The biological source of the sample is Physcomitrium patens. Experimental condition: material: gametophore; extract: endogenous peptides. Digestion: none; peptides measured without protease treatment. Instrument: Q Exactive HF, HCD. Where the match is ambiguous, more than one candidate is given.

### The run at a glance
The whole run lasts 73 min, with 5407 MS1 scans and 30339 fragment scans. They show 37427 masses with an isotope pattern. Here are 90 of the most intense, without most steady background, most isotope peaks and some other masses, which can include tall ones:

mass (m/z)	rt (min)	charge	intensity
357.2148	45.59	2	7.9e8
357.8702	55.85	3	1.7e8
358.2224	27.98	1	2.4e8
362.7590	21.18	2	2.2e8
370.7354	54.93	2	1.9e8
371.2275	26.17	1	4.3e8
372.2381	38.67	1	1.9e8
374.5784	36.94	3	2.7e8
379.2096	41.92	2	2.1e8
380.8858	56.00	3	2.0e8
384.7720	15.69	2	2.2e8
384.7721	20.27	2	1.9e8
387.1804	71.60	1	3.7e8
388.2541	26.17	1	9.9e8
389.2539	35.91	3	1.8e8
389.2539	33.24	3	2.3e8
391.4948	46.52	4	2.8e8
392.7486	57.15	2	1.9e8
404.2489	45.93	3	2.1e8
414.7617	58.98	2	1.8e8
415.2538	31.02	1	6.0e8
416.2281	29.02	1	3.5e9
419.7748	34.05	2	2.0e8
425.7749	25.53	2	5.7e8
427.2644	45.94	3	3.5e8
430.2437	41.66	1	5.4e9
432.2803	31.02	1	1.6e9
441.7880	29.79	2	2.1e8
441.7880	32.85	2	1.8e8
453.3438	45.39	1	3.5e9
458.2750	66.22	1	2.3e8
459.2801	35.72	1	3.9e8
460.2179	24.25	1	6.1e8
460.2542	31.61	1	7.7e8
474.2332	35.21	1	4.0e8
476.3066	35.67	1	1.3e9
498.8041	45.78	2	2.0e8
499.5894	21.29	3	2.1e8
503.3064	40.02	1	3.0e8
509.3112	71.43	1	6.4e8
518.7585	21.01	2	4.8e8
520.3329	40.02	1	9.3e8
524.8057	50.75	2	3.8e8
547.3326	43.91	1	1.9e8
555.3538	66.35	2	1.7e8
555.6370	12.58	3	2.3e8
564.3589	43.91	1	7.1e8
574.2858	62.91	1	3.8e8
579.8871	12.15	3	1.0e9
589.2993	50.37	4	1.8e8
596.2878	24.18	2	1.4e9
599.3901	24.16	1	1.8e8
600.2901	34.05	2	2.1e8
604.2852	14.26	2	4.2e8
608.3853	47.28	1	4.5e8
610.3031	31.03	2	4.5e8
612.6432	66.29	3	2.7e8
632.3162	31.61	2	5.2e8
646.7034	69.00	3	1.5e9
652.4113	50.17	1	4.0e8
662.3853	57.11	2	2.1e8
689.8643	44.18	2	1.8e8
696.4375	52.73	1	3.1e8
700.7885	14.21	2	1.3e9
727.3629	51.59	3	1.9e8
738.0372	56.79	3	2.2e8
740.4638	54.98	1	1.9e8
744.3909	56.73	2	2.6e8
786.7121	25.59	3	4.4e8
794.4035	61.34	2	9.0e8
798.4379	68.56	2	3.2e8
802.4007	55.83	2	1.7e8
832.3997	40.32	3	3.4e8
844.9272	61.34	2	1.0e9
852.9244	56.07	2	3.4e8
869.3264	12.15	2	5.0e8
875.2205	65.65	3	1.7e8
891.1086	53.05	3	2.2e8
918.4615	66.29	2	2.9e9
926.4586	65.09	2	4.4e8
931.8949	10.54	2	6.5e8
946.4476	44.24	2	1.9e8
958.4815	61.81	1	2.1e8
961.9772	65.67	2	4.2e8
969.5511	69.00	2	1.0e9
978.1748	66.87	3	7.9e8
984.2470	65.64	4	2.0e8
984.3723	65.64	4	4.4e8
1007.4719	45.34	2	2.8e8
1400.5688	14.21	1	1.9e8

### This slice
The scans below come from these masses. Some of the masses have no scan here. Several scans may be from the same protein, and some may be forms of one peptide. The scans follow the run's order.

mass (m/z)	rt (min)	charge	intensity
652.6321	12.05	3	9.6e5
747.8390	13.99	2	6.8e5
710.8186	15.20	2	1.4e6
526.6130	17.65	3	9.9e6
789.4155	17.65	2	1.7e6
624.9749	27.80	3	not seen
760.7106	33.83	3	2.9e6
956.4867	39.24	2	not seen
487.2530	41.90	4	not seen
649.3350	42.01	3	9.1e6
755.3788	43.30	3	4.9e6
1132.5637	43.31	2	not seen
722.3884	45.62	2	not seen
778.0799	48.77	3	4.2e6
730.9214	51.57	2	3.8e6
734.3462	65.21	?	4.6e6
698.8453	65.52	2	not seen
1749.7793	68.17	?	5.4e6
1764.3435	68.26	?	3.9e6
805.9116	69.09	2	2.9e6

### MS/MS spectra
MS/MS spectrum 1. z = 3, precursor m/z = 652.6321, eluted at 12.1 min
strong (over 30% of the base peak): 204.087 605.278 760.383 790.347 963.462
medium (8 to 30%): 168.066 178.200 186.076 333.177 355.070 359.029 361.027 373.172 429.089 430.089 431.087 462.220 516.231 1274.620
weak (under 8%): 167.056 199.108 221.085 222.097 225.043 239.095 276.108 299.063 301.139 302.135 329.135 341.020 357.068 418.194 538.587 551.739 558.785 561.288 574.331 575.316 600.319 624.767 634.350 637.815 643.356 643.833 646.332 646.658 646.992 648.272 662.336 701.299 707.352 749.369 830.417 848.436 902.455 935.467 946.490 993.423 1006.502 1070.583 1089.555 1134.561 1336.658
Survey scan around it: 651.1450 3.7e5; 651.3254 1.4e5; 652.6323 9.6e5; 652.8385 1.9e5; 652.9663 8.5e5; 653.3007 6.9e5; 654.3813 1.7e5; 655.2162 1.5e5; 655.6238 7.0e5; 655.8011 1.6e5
Matched peaks: none made
Sequence: not identified

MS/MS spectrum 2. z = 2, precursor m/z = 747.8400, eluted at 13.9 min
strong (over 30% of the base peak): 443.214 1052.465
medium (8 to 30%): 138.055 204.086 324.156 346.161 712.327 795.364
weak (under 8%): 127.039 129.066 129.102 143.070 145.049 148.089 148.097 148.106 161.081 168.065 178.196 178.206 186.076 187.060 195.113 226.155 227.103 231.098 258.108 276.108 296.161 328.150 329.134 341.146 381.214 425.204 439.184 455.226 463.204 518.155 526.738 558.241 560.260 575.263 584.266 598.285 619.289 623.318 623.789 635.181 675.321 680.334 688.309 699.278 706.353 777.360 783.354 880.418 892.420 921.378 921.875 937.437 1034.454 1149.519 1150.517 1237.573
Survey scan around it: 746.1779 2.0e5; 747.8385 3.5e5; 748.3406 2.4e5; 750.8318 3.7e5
Matched peaks: y3 (346.161); y4 (443.214); y5 (558.241); y8 (783.354); y12 (1237.573); y12^2 (619.289); b2 (129.066); b3 (258.108); b6 (598.285); b7 (712.327); b9 (880.418); b10 (937.437); b11 (1052.465); b11^2 (526.738); b12 (1149.519); b12^2 (575.263); b13^2 (623.789); b14^2 (688.309); y2-H2O (231.098); y3-H2O (328.150); y4-H2O (425.204); b11-H2O (1034.454); internal PP (195.113); internal PK (226.155); internal EP (227.103); internal PPE (324.156); internal PAGD (341.146); internal DPPE (439.184); internal PKDN (455.226); internal PKDNPA (623.318); b12 isotope (1150.517)
Sequence: AGEPKDNPAGDPPET (confident, 99%)
Protein: Uncharacterized protein (LOC112279995, A0A2K1KUS0)

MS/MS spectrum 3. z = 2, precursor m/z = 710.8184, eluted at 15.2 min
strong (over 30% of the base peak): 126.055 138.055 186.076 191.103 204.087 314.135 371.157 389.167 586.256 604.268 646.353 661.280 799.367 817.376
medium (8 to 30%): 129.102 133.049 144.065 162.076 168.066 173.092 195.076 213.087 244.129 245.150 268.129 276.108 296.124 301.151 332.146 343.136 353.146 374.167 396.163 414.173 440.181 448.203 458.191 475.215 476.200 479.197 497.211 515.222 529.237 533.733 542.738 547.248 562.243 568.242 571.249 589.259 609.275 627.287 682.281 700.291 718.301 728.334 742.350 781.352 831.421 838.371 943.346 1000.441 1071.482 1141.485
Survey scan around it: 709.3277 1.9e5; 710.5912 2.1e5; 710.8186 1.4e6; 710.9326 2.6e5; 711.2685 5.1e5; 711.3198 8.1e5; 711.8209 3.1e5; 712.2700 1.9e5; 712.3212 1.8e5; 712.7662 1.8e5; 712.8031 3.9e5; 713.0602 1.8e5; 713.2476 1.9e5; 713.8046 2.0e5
Matched peaks: y2 (191.103); y8 (547.248); b3 (332.146); b4 (389.167); b5 (476.200); b7 (661.280); b8 (718.301); b9 (817.376); y2-H2O (173.092); y3-H2O (244.129); y4-H2O (301.151); y8-H2O (529.237); y11-H2O (742.350); y15-H2O (1071.482); b2-H2O (213.087); b3-H2O (314.135); b4-H2O (371.157); b5-H2O (458.191); b8-H2O (700.291); b9-H2O (799.367); b15-H2O (1141.485); a5 (448.203); internal TGSQ (374.167)
Sequence: (ac)-STTGSQGGVGGGGGGATA (confident, 99%)
Protein: CBS domain-containing protein (LOC112278659, A9SJU1)

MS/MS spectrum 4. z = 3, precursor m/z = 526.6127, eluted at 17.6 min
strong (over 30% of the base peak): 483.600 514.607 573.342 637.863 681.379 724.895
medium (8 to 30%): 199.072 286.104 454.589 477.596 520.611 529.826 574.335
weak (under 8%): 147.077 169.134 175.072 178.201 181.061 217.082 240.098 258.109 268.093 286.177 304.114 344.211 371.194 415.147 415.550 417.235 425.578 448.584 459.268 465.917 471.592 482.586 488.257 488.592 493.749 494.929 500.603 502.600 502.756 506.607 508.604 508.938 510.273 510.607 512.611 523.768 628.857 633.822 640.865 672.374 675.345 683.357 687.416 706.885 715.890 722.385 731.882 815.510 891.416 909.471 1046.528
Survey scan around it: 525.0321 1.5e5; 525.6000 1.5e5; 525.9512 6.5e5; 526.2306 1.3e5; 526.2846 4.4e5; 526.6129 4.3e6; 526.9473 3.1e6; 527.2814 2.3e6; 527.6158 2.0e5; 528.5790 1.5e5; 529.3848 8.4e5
Matched peaks: y6 (574.335); y7 (687.416); y7^2 (344.211); y8 (815.510); y10^2 (529.826); y11^2 (573.342); y12^2 (637.863); y12^3 (425.578); y13^2 (681.379); y13^3 (454.589); y14^2 (724.895); y14^3 (483.600); b2 (217.082); b3 (304.114); b8 (891.416); b9^2 (502.756); y12-H2O^2 (628.857); y13-H2O^2 (672.374); y14-H2O^2 (715.890); b2-H2O (199.072); b3-H2O (286.104); b4-H2O (415.147); b9-H2O^2 (493.749); p-H2O^3 (520.611); internal SS-CO (147.077); internal SS (175.072); internal SSRK (459.268)
Sequence: (ac)-SSSESSRKLARTGLG (confident, 99%)
Protein: Uncharacterized protein (LOC112293053, A0A7I4F6W0)

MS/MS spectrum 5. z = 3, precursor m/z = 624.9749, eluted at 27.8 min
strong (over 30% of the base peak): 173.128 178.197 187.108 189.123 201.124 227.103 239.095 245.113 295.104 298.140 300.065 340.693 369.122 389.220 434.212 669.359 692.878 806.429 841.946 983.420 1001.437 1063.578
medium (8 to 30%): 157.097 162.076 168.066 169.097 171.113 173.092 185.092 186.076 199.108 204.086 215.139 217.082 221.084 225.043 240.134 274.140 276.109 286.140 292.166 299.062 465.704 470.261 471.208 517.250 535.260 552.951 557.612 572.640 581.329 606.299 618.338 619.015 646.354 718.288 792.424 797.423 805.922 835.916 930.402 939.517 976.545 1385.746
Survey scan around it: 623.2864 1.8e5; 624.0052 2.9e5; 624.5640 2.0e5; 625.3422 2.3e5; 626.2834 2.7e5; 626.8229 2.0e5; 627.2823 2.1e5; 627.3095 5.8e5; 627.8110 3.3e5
Matched peaks: none made
Sequence: no confident match

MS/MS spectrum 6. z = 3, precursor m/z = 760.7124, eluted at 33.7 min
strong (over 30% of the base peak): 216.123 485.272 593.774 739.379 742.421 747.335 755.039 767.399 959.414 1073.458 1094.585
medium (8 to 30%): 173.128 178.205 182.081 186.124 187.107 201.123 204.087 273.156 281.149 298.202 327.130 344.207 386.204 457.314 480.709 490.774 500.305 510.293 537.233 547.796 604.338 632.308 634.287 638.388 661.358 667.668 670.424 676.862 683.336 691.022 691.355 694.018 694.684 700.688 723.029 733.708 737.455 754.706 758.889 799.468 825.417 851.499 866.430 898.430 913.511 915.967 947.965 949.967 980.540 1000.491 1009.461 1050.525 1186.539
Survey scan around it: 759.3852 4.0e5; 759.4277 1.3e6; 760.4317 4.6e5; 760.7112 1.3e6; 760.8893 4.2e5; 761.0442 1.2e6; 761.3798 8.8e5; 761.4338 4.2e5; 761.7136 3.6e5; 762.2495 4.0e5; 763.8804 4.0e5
Matched peaks: y1 (182.081); y2 (281.149); y4 (510.293); y5 (638.388); y6 (737.455); y7 (851.499); y8 (980.540); y8^2 (490.774); y9 (1094.585); y9^2 (547.796); y10^2 (604.338); y11^2 (661.358); y13^2 (767.399); y15^2 (898.430); y16^2 (947.965); y18^3 (694.018); y19^3 (723.029); b4 (386.204); b5 (485.272); b6 (632.308); b7 (747.335); b9 (959.414); b10 (1073.458); b10^2 (537.233); b11 (1186.539); b11^2 (593.774); b17^2 (949.967); b18^2 (1000.491); y13-NH3^2 (758.889); y15-CH4SO^2 (866.430); y16-CH4SO^2 (915.967); b7-CH4SO (683.336); b10-CH4SO (1009.461); p-CH4SO^3 (739.379); p-H2O^3 (754.706); p-NH3^3 (755.039); internal TV-CO (173.128); internal GK (186.124); internal TV (201.123); internal SGK (273.156); internal PDN (327.130); internal VKKT (457.314)
Sequence: (ac)-ASGKVM(ox)DPDNLNENVKKTVY (confident, 99%)
Protein: Aminotransferase class I/classII large domain-containing protein (LOC112277304, A9TEP5)

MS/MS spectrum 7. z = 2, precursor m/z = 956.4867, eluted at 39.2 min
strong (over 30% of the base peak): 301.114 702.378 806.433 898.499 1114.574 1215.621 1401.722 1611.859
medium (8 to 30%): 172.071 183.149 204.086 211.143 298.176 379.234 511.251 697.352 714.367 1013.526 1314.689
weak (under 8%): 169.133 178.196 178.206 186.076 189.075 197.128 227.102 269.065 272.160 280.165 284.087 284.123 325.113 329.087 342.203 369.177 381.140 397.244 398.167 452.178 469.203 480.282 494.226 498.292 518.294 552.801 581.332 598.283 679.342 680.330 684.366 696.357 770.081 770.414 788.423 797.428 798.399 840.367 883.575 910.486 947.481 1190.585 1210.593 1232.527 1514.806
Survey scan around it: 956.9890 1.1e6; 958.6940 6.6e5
Matched peaks: y6 (518.294); y8 (702.378); y10 (898.499); y11 (1013.526); y12 (1114.574); y13 (1215.621); y14 (1314.689); y15 (1401.722); y16 (1514.806); y17 (1611.859); y17^2 (806.433); b2 (172.071); b3 (301.114); b4 (398.167); b5 (511.251); b6 (598.283); b7 (697.352); b8 (798.399); b12 (1210.593); y8-H2O (684.366); y17-H2O^2 (797.428); b3-NH3 (284.087); b4-NH3 (381.140); b5-NH3 (494.226); b7-H2O (679.342); b7-NH3 (680.330); p-H2O^2 (947.481); internal PV-CO (169.133); internal PI-CO (183.149); internal PV (197.128); internal PI (211.143); internal EP (227.102); internal PIS-H2O (280.165); internal GEP (284.123); internal PIS (298.176); internal PISV (397.244); internal PISVT (498.292)
Sequence: NGEPISVTTDPVPSGGTGVK (confident, 99%)
Protein: DUF7748 domain-containing protein (LOC112276179, A0A2K1IJ96)

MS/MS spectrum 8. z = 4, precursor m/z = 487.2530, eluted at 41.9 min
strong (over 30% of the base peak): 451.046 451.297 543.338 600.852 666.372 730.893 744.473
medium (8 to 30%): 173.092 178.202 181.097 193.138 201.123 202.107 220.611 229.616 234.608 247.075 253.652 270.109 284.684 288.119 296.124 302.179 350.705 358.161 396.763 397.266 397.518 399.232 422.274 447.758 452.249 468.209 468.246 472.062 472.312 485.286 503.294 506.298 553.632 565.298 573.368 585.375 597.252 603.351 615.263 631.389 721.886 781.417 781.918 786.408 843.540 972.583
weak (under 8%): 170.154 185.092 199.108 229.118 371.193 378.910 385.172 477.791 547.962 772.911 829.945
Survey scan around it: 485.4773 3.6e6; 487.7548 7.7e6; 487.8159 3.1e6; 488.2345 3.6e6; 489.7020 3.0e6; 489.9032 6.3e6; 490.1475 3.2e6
Matched peaks: y4 (503.294); y5 (631.389); y6 (744.473); y7 (843.540); y7^2 (422.274); y8 (972.583); y9^2 (543.338); y10^2 (600.852); y11^2 (666.372); y12^2 (730.893); y13^2 (781.417); y14^2 (829.945); y14^3 (553.632); b2 (173.092); b3 (288.119); b4 (385.172); b6 (615.263); y2-NH3 (201.123); y4-H2O (485.286); y8-H2O^2 (477.791); y12-H2O^2 (721.886); y13-NH3^2 (772.911); b3-H2O (270.109); b5-H2O (468.209); b6-H2O (597.252); internal PT-H2O (181.097); internal PT (199.108); internal DL (229.118); internal MD (247.075); internal DLE (358.161); y13^2 isotope (781.918)
Sequence: ATDPTEMDLEVIKERAK (confident, 99%)
Protein: ADF-H domain-containing protein (LOC112278178, A9TF31)

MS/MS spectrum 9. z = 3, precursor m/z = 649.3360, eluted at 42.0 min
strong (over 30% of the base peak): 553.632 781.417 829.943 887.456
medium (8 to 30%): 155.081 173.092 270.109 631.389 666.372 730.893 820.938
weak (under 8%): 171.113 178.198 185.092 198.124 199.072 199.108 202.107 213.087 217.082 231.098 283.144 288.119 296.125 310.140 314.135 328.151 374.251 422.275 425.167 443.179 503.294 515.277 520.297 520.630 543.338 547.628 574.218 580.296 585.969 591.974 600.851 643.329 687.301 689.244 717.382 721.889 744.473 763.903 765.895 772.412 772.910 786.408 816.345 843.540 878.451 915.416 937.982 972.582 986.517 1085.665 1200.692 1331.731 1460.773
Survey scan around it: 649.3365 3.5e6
Same neutral mass as scan 8, at another charge and at about the same time. The peaks in common include that scan's y8, y9^2, y10^2, y11^2, y12^2, y13^2, y14^2 and y14^3.
Matched peaks: y3 (374.251); y4 (503.294); y5 (631.389); y6 (744.473); y7 (843.540); y7^2 (422.275); y8 (972.582); y9 (1085.665); y9^2 (543.338); y10 (1200.692); y10^2 (600.851); y11 (1331.731); y11^2 (666.372); y12 (1460.773); y12^2 (730.893); y13^2 (781.417); y14^2 (829.943); y14^3 (553.632); y15^2 (887.456); y15^3 (591.974); y16^2 (937.982); b2 (173.092); b3 (288.119); y12-H2O^2 (721.889); y13-H2O^2 (772.412); y13-NH3^2 (772.910); y14-H2O^2 (820.938); y15-H2O^2 (878.451); b2-H2O (155.081); b3-H2O (270.109); p-H2O^3 (643.329); internal PT-CO (171.113); internal DP-CO (185.092); internal TD-H2O (199.072); internal PT (199.108); internal DP (213.087); internal TD (217.082); internal TE (231.098); internal TDP-H2O (296.125); internal PTE-H2O (310.140); internal TDP (314.135); internal PTE (328.151); internal DPTE (443.179); internal PTEMD (574.218); internal PTEMDL (687.301)
Sequence: ATDPTEMDLEVIKERAK (confident, 99%)
Protein: ADF-H domain-containing protein (LOC112278178, A9TF31)

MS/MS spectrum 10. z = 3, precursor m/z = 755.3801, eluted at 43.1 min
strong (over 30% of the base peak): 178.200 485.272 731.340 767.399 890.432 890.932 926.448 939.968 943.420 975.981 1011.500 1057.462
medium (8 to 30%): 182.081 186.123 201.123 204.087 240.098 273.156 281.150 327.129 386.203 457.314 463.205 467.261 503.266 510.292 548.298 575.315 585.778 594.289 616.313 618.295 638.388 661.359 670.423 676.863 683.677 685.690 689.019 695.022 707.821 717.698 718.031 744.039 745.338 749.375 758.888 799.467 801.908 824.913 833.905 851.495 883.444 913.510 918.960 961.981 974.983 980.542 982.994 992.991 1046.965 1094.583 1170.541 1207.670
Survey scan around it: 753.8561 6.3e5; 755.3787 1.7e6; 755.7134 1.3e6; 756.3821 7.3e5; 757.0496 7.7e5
Relative to scan 6, this peptide measures about 16.00 Da lighter. Shared peaks include scan 6's y2, y4, y5, y7, y8, y9, y11^2 and y13^2. Moved by the same mass: scan 6's b6 to 616.313, b7 to 731.340, b9 to 943.420, b10 to 1057.462, b11 to 1170.541.
Matched peaks: y1 (182.081); y2 (281.150); y4 (510.292); y5 (638.388); y7 (851.495); y8 (980.542); y9 (1094.583); y10 (1207.670); y11^2 (661.359); y13^2 (767.399); y14^2 (824.913); y15^2 (890.432); y16^2 (939.968); y19^3 (717.698); b4 (386.203); b5 (485.272); b6 (616.313); b7 (731.340); b9 (943.420); b10 (1057.462); b11 (1170.541); b11^2 (585.778); y13-NH3^2 (758.888); b3-H2O (240.098); b5-H2O (467.261); b9-H2O^2 (463.205); p-H2O^3 (749.375); internal GK (186.123); internal TV (201.123); internal SGK (273.156); internal PDN (327.129); internal VKKT (457.314); y19^3 isotope (718.031); y15^2 isotope (890.932)
Sequence: (ac)-ASGKVMDPDNLNENVKKTVY (confident, 99%)
Protein: Aminotransferase class I/classII large domain-containing protein (LOC112277304, A9TEP5)

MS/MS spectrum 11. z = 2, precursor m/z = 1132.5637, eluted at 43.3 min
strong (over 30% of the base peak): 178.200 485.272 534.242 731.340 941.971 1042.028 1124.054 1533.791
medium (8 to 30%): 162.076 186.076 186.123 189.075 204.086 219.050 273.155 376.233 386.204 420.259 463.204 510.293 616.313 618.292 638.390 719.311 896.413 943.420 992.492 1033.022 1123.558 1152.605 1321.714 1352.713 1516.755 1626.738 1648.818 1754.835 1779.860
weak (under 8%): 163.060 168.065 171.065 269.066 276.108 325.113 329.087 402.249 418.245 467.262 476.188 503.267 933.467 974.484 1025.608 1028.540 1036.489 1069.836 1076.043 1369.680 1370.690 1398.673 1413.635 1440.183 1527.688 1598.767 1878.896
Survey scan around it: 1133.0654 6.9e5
Same neutral mass as scan 10, in a different charge state and at about the same time. The peaks in common include scan 10's b4, b5, b6, b7, b9, y4 and y5.
Matched peaks: y4 (510.293); y5 (638.390); y11 (1321.714); y13 (1533.791); y14 (1648.818); y15 (1779.860); y19^2 (1076.043); b4 (386.204); b5 (485.272); b6 (616.313); b7 (731.340); b9 (943.420); b13 (1413.635); b14 (1527.688); b15 (1626.738); b16 (1754.835); b17^2 (941.971); b18^2 (992.492); b19^2 (1042.028); y13-NH3 (1516.755); b5-H2O (467.262); b19-H2O^2 (1033.022); p-H2O^2 (1123.558); p-NH3^2 (1124.054); internal GK (186.123); internal SGK (273.155)
Sequence: (ac)-ASGKVMDPDNLNENVKKTVY (confident, 99%)
Protein: Aminotransferase class I/classII large domain-containing protein (LOC112277304, A9TEP5)

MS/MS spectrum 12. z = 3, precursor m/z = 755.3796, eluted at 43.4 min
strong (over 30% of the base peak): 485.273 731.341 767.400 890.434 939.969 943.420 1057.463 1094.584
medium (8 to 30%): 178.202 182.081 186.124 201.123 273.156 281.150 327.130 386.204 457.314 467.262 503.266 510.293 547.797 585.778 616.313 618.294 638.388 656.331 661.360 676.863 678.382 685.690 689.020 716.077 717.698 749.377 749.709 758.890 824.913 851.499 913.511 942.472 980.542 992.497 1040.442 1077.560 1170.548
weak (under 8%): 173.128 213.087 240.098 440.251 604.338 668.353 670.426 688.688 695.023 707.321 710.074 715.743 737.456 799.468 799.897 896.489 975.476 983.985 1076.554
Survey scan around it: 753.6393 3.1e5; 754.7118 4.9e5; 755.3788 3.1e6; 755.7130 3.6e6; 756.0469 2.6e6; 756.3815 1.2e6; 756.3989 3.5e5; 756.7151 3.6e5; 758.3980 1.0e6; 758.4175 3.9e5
The same precursor as scan 10 and at about the same time. The peaks in common include that scan's y8, y9, y11^2, y13^2, y14^2, y15^2, y16^2 and y19^3.
Matched peaks: y1 (182.081); y2 (281.150); y4 (510.293); y5 (638.388); y6 (737.456); y7 (851.499); y8 (980.542); y9 (1094.584); y9^2 (547.797); y10^2 (604.338); y11^2 (661.360); y13^2 (767.400); y14^2 (824.913); y15^2 (890.434); y16^2 (939.969); y18^3 (688.688); y19^3 (717.698); b4 (386.204); b5 (485.273); b6 (616.313); b7 (731.341); b9 (943.420); b10 (1057.463); b11 (1170.548); b11^2 (585.778); b13^2 (707.321); b18^2 (992.497); y9-NH3 (1077.560); y13-NH3^2 (758.890); b3-H2O (240.098); b5-H2O (467.262); b10-NH3 (1040.442); b18-NH3^2 (983.985); p-H2O^3 (749.377); p-NH3^3 (749.709); internal TV-CO (173.128); internal GK (186.124); internal TV (201.123); internal DP (213.087); internal SGK (273.156); internal PDN (327.130); internal VKKT (457.314); y18^3 isotope (689.020)
Sequence: (ac)-ASGKVMDPDNLNENVKKTVY (confident, 99%)
Protein: Aminotransferase class I/classII large domain-containing protein (LOC112277304, A9TEP5)

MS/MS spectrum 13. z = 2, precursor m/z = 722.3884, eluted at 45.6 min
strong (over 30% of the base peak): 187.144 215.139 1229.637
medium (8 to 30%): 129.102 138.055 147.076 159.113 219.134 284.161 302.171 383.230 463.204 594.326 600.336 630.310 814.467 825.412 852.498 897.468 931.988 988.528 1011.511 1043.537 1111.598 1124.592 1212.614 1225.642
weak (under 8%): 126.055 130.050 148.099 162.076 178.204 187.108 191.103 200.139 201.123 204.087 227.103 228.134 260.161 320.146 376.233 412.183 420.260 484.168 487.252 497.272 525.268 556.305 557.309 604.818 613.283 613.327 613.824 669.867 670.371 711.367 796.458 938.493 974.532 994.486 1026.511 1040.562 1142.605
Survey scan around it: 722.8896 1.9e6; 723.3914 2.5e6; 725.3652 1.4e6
Matched peaks: y2 (219.134); y6 (630.310); y10 (1043.537); y11 (1142.605); y12 (1229.637); b2 (215.139); b3 (302.171); b8 (814.467); b10 (1040.562); b11 (1111.598); b11^2 (556.305); b12 (1225.642); b12^2 (613.327); b13^2 (669.867); y2-H2O (201.123); y6-NH3 (613.283); y10-NH3 (1026.511); y11-H2O (1124.592); y12-NH3 (1212.614); b3-H2O (284.161); b4-H2O (383.230); b8-H2O (796.458); a2 (187.144); internal SV-CO (159.113); internal SV (187.108); internal NL-CO (200.139); internal PE (227.103); internal NL (228.134); internal PEAN (412.183); internal PEANL (525.268); b12^2 isotope (613.824); b13^2 isotope (670.371)
Sequence: TISVGDKLPEANLS (confident, 99%)
Protein: Glutaredoxin-dependent peroxiredoxin (LOC112280690, A0A2K1KSS5)

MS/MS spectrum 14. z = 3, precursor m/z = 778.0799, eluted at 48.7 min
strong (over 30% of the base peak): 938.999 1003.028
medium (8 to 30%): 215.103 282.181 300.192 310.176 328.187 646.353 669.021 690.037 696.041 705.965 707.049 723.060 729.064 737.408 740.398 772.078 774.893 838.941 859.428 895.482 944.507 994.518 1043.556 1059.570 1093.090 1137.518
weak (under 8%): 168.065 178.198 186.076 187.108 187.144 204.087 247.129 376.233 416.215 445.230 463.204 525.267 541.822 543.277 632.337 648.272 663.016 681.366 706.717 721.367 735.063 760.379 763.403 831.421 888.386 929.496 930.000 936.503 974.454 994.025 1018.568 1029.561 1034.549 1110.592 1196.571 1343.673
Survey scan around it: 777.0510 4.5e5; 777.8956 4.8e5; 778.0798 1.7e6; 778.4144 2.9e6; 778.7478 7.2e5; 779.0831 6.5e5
Matched peaks: y2 (247.129); y4 (445.230); y8 (859.428); y9 (974.454); y10 (1137.518); y14^2 (774.893); y15^2 (838.941); y16^2 (895.482); y17^2 (938.999); y18^2 (1003.028); y18^3 (669.021); y19^2 (1059.570); y19^3 (706.717); y20^3 (740.398); b2 (215.103); b3 (328.187); b5 (543.277); b10^2 (541.822); b13^2 (737.408); b17^2 (944.507); b19^2 (1043.556); b20^2 (1093.090); y17-H2O^2 (930.000); y18-H2O^2 (994.025); y18-NH3^2 (994.518); b3-H2O (310.176); b5-H2O (525.267); b19-H2O^2 (1034.549); a2 (187.108); a3 (300.192); p-H2O^3 (772.078); y19^3 isotope (707.049)
Sequence: (ac)-ATIQSIKARAIYDSRGNPTVE (confident, 99%)
Protein: phosphopyruvate hydratase (LOC112280227, A9RBJ9)

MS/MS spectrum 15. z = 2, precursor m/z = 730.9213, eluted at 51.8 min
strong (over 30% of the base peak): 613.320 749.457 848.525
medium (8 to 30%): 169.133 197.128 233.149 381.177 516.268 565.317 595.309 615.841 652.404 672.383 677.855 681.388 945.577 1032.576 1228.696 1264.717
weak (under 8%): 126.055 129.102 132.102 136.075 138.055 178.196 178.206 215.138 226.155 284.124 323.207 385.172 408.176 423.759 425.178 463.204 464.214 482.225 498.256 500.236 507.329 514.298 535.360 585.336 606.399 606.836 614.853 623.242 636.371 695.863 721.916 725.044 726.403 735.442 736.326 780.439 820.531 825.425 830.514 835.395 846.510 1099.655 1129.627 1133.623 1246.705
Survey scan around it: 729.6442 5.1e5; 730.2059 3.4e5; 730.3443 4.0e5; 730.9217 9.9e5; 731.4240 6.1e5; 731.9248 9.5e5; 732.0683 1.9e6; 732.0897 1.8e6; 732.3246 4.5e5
Matched peaks: y1 (132.102); y2 (233.149); y5 (516.268); y6 (613.320); y7 (726.403); y12 (1264.717); y13^2 (681.388); b2 (197.128); b5 (535.360); b6 (606.399); b7 (735.442); b8 (848.525); b9 (945.577); b11 (1099.655); b12 (1228.696); b12^2 (614.853); y2-H2O (215.138); y5-H2O (498.256); y6-H2O (595.309); y12-H2O (1246.705); y13-H2O^2 (672.383); b8-H2O (830.514); a2 (169.133); a8 (820.531); p-H2O^2 (721.916); internal PK (226.155); internal PGE (284.124); internal PPK (323.207); internal PPGE (381.177); internal PGET (385.172); internal PPGET (482.225); internal PPKLA (507.329); internal PPKLAE (636.371); internal PKLAEL (652.404)
Sequence: VPPKLAELPPGETL (confident, 99%)
Protein: Uncharacterized protein (LOC112288552, A0A2K1JVS8)

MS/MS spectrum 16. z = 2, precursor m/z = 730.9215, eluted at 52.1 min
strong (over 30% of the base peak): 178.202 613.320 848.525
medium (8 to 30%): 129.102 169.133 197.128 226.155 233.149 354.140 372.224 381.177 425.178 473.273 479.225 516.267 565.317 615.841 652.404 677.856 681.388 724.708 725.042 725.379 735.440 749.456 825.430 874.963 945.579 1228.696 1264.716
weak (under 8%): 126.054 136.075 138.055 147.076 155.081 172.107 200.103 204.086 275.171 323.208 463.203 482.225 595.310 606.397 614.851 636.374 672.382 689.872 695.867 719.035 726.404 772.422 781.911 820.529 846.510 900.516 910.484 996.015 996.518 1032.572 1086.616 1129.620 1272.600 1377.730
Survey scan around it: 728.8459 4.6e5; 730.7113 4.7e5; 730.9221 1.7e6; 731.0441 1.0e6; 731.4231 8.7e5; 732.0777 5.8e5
The same precursor as scan 15 and at about the same time. Shared peaks include scan 15's b12, b12^2, y2, y5, y6, y7, y12 and y13^2.
Matched peaks: y2 (233.149); y5 (516.267); y6 (613.320); y7 (726.404); y12 (1264.716); y13^2 (681.388); b2 (197.128); b6 (606.397); b7 (735.440); b8 (848.525); b9 (945.579); b12 (1228.696); b12^2 (614.851); y6-H2O (595.310); y13-H2O^2 (672.382); a2 (169.133); a8 (820.529); internal PG (155.081); internal PK (226.155); internal PPK (323.208); internal PPGE (381.177); internal PPGET (482.225); internal PPKLAE (636.374); internal PKLAEL (652.404)
Sequence: VPPKLAELPPGETL (confident, 99%)
Protein: Uncharacterized protein (LOC112288552, A0A2K1JVS8)
Likely interfering peptide: QAGNAVSNAYQSVKEAVTPKQ/3 at m/z 730.71, with y1 (147.076); b2 (200.103); y2 (275.171); y3 (372.224); y4 (473.273); y7 (772.422); y8 (900.516); y10 (1086.616); y12 (1377.730)

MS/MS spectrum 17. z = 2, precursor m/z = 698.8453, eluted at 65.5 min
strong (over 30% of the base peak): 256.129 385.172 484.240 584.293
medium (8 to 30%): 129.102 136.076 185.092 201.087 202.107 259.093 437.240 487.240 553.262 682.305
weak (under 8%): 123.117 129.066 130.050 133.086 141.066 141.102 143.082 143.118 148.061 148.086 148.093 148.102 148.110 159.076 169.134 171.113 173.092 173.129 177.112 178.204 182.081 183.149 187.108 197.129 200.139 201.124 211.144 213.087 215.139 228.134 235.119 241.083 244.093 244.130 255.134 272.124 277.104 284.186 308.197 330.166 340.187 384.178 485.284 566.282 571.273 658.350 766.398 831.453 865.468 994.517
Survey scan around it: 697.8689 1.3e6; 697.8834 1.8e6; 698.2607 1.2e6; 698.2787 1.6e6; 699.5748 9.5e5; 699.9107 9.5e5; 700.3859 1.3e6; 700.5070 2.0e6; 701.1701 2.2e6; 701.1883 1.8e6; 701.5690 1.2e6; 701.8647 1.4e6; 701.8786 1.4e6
Matched peaks: y1 (148.061); y2 (277.104); y4 (487.240); y5 (584.293); b2 (185.092); b3 (256.129); b4 (385.172); b5 (484.240); b6 (571.273); y1-H2O (130.050); y2-H2O (259.093); y5-H2O (566.282); y9-H2O (994.517); b6-H2O (553.262); b7-H2O (682.305); a3 (228.134); internal AA (143.082); internal AE-CO (173.092); internal LP-CO (183.149); internal VS (187.108); internal AE (201.087); internal LP (211.144); internal AAE (272.124); internal LPP (308.197); internal SEL (330.166); internal ELP (340.187); internal ELPP (437.240)
Sequence: (ac)-AAAEVSELPPLEE (confident, 99%)
Protein: AMP-dependent synthetase/ligase domain-containing protein (LOC112282782, A0A2K1KIU7)

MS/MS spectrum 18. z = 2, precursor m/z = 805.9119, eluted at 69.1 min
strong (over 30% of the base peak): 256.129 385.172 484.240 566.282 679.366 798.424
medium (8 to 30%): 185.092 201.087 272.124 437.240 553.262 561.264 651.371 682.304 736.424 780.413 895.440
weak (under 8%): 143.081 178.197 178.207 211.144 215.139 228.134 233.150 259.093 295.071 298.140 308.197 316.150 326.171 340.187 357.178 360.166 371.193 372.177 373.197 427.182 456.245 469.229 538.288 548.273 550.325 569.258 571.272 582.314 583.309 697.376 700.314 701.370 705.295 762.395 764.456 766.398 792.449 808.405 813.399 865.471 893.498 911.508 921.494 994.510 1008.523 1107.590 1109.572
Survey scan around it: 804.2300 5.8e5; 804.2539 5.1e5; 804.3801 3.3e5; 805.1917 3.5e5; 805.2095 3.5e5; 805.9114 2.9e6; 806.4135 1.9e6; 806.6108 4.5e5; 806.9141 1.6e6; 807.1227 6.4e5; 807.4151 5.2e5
Compared with scan 17, the neutral mass is about 214.13 Da heavier. Shared peaks include that scan's b2, b3, b4, b5 and b6. Moved by the same mass: scan 17's y4 to 701.370 (y6 here), y5 to 798.424 (y7 here).
Matched peaks: y2 (233.150); y6 (701.370); y7 (798.424); y8 (911.508); b2 (185.092); b3 (256.129); b4 (385.172); b5 (484.240); b6 (571.272); b7 (700.314); b8 (813.399); y2-H2O (215.139); y7-H2O (780.413); y8-H2O (893.498); y10-H2O (1109.572); b6-H2O (553.262); b7-H2O (682.304); a3 (228.134); a4 (357.178); a5 (456.245); internal AA (143.081); internal AE (201.087); internal LP (211.144); internal EE (259.093); internal AAE (272.124); internal EVS-H2O (298.140); internal LPP (308.197); internal EVS (316.150); internal ELP (340.187); internal AAEV (371.193); internal LEE (372.177); internal ELPP (437.240); internal PLEE (469.229); internal PPLEE (566.282); internal PLEEL (582.314); internal PPLEEL (679.366)
Sequence: (ac)-AAAEVSELPPLEELT (confident, 99%)
Protein: AMP-dependent synthetase/ligase domain-containing protein (LOC112282782, A0A2K1KIU7)

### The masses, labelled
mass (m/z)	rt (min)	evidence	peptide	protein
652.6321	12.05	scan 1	unlabelled	-
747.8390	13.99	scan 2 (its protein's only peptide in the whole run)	AGEPKDNPAGDPPET	Uncharacterized protein (A0A2K1KUS0) (rests on one peptide)
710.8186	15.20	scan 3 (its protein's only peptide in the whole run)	(ac)-STTGSQGGVGGGGGGATA	CBS domain-containing protein (A9SJU1) (rests on one peptide)
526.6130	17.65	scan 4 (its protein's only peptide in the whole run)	(ac)-SSSESSRKLARTGLG	Uncharacterized protein (A0A7I4F6W0) (rests on one peptide)
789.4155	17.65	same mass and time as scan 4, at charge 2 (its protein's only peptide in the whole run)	(ac)-SSSESSRKLARTGLG	Uncharacterized protein (A0A7I4F6W0) (rests on one peptide)
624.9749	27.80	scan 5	unlabelled	-
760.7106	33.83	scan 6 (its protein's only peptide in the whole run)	(ac)-ASGKVM(ox)DPDNLNENVKKTVY	Aminotransferase class I/classII large domain-containing protein (A9TEP5) (rests on one peptide)
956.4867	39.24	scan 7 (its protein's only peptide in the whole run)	NGEPISVTTDPVPSGGTGVK	DUF7748 domain-containing protein (A0A2K1IJ96) (rests on one peptide)
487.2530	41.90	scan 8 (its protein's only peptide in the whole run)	ATDPTEMDLEVIKERAK	ADF-H domain-containing protein (A9TF31) (rests on one peptide)
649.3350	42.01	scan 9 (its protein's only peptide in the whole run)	ATDPTEMDLEVIKERAK	ADF-H domain-containing protein (A9TF31) (rests on one peptide)
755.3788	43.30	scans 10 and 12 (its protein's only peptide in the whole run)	(ac)-ASGKVMDPDNLNENVKKTVY	Aminotransferase class I/classII large domain-containing protein (A9TEP5) (rests on one peptide)
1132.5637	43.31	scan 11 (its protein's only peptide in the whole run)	(ac)-ASGKVMDPDNLNENVKKTVY	Aminotransferase class I/classII large domain-containing protein (A9TEP5) (rests on one peptide)
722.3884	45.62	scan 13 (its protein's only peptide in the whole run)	TISVGDKLPEANLS	Glutaredoxin-dependent peroxiredoxin (A0A2K1KSS5) (rests on one peptide)
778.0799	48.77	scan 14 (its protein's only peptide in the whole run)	(ac)-ATIQSIKARAIYDSRGNPTVE	phosphopyruvate hydratase (A9RBJ9) (rests on one peptide)
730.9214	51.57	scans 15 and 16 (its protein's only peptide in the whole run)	VPPKLAELPPGETL	Uncharacterized protein (A0A2K1JVS8) (rests on one peptide)
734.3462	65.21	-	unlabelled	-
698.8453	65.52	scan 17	(ac)-AAAEVSELPPLEE	AMP-dependent synthetase/ligase domain-containing protein (A0A2K1KIU7)
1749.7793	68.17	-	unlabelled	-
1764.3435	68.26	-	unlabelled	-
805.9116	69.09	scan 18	(ac)-AAAEVSELPPLEELT	AMP-dependent synthetase/ligase domain-containing protein (A0A2K1KIU7)

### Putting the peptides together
- Scans 17 and 18: 2 peptides of AMP-dependent synthetase/ligase domain-containing protein (LOC112282782, A0A2K1KIU7). These scans cover residues 2-16 of its 735 residues.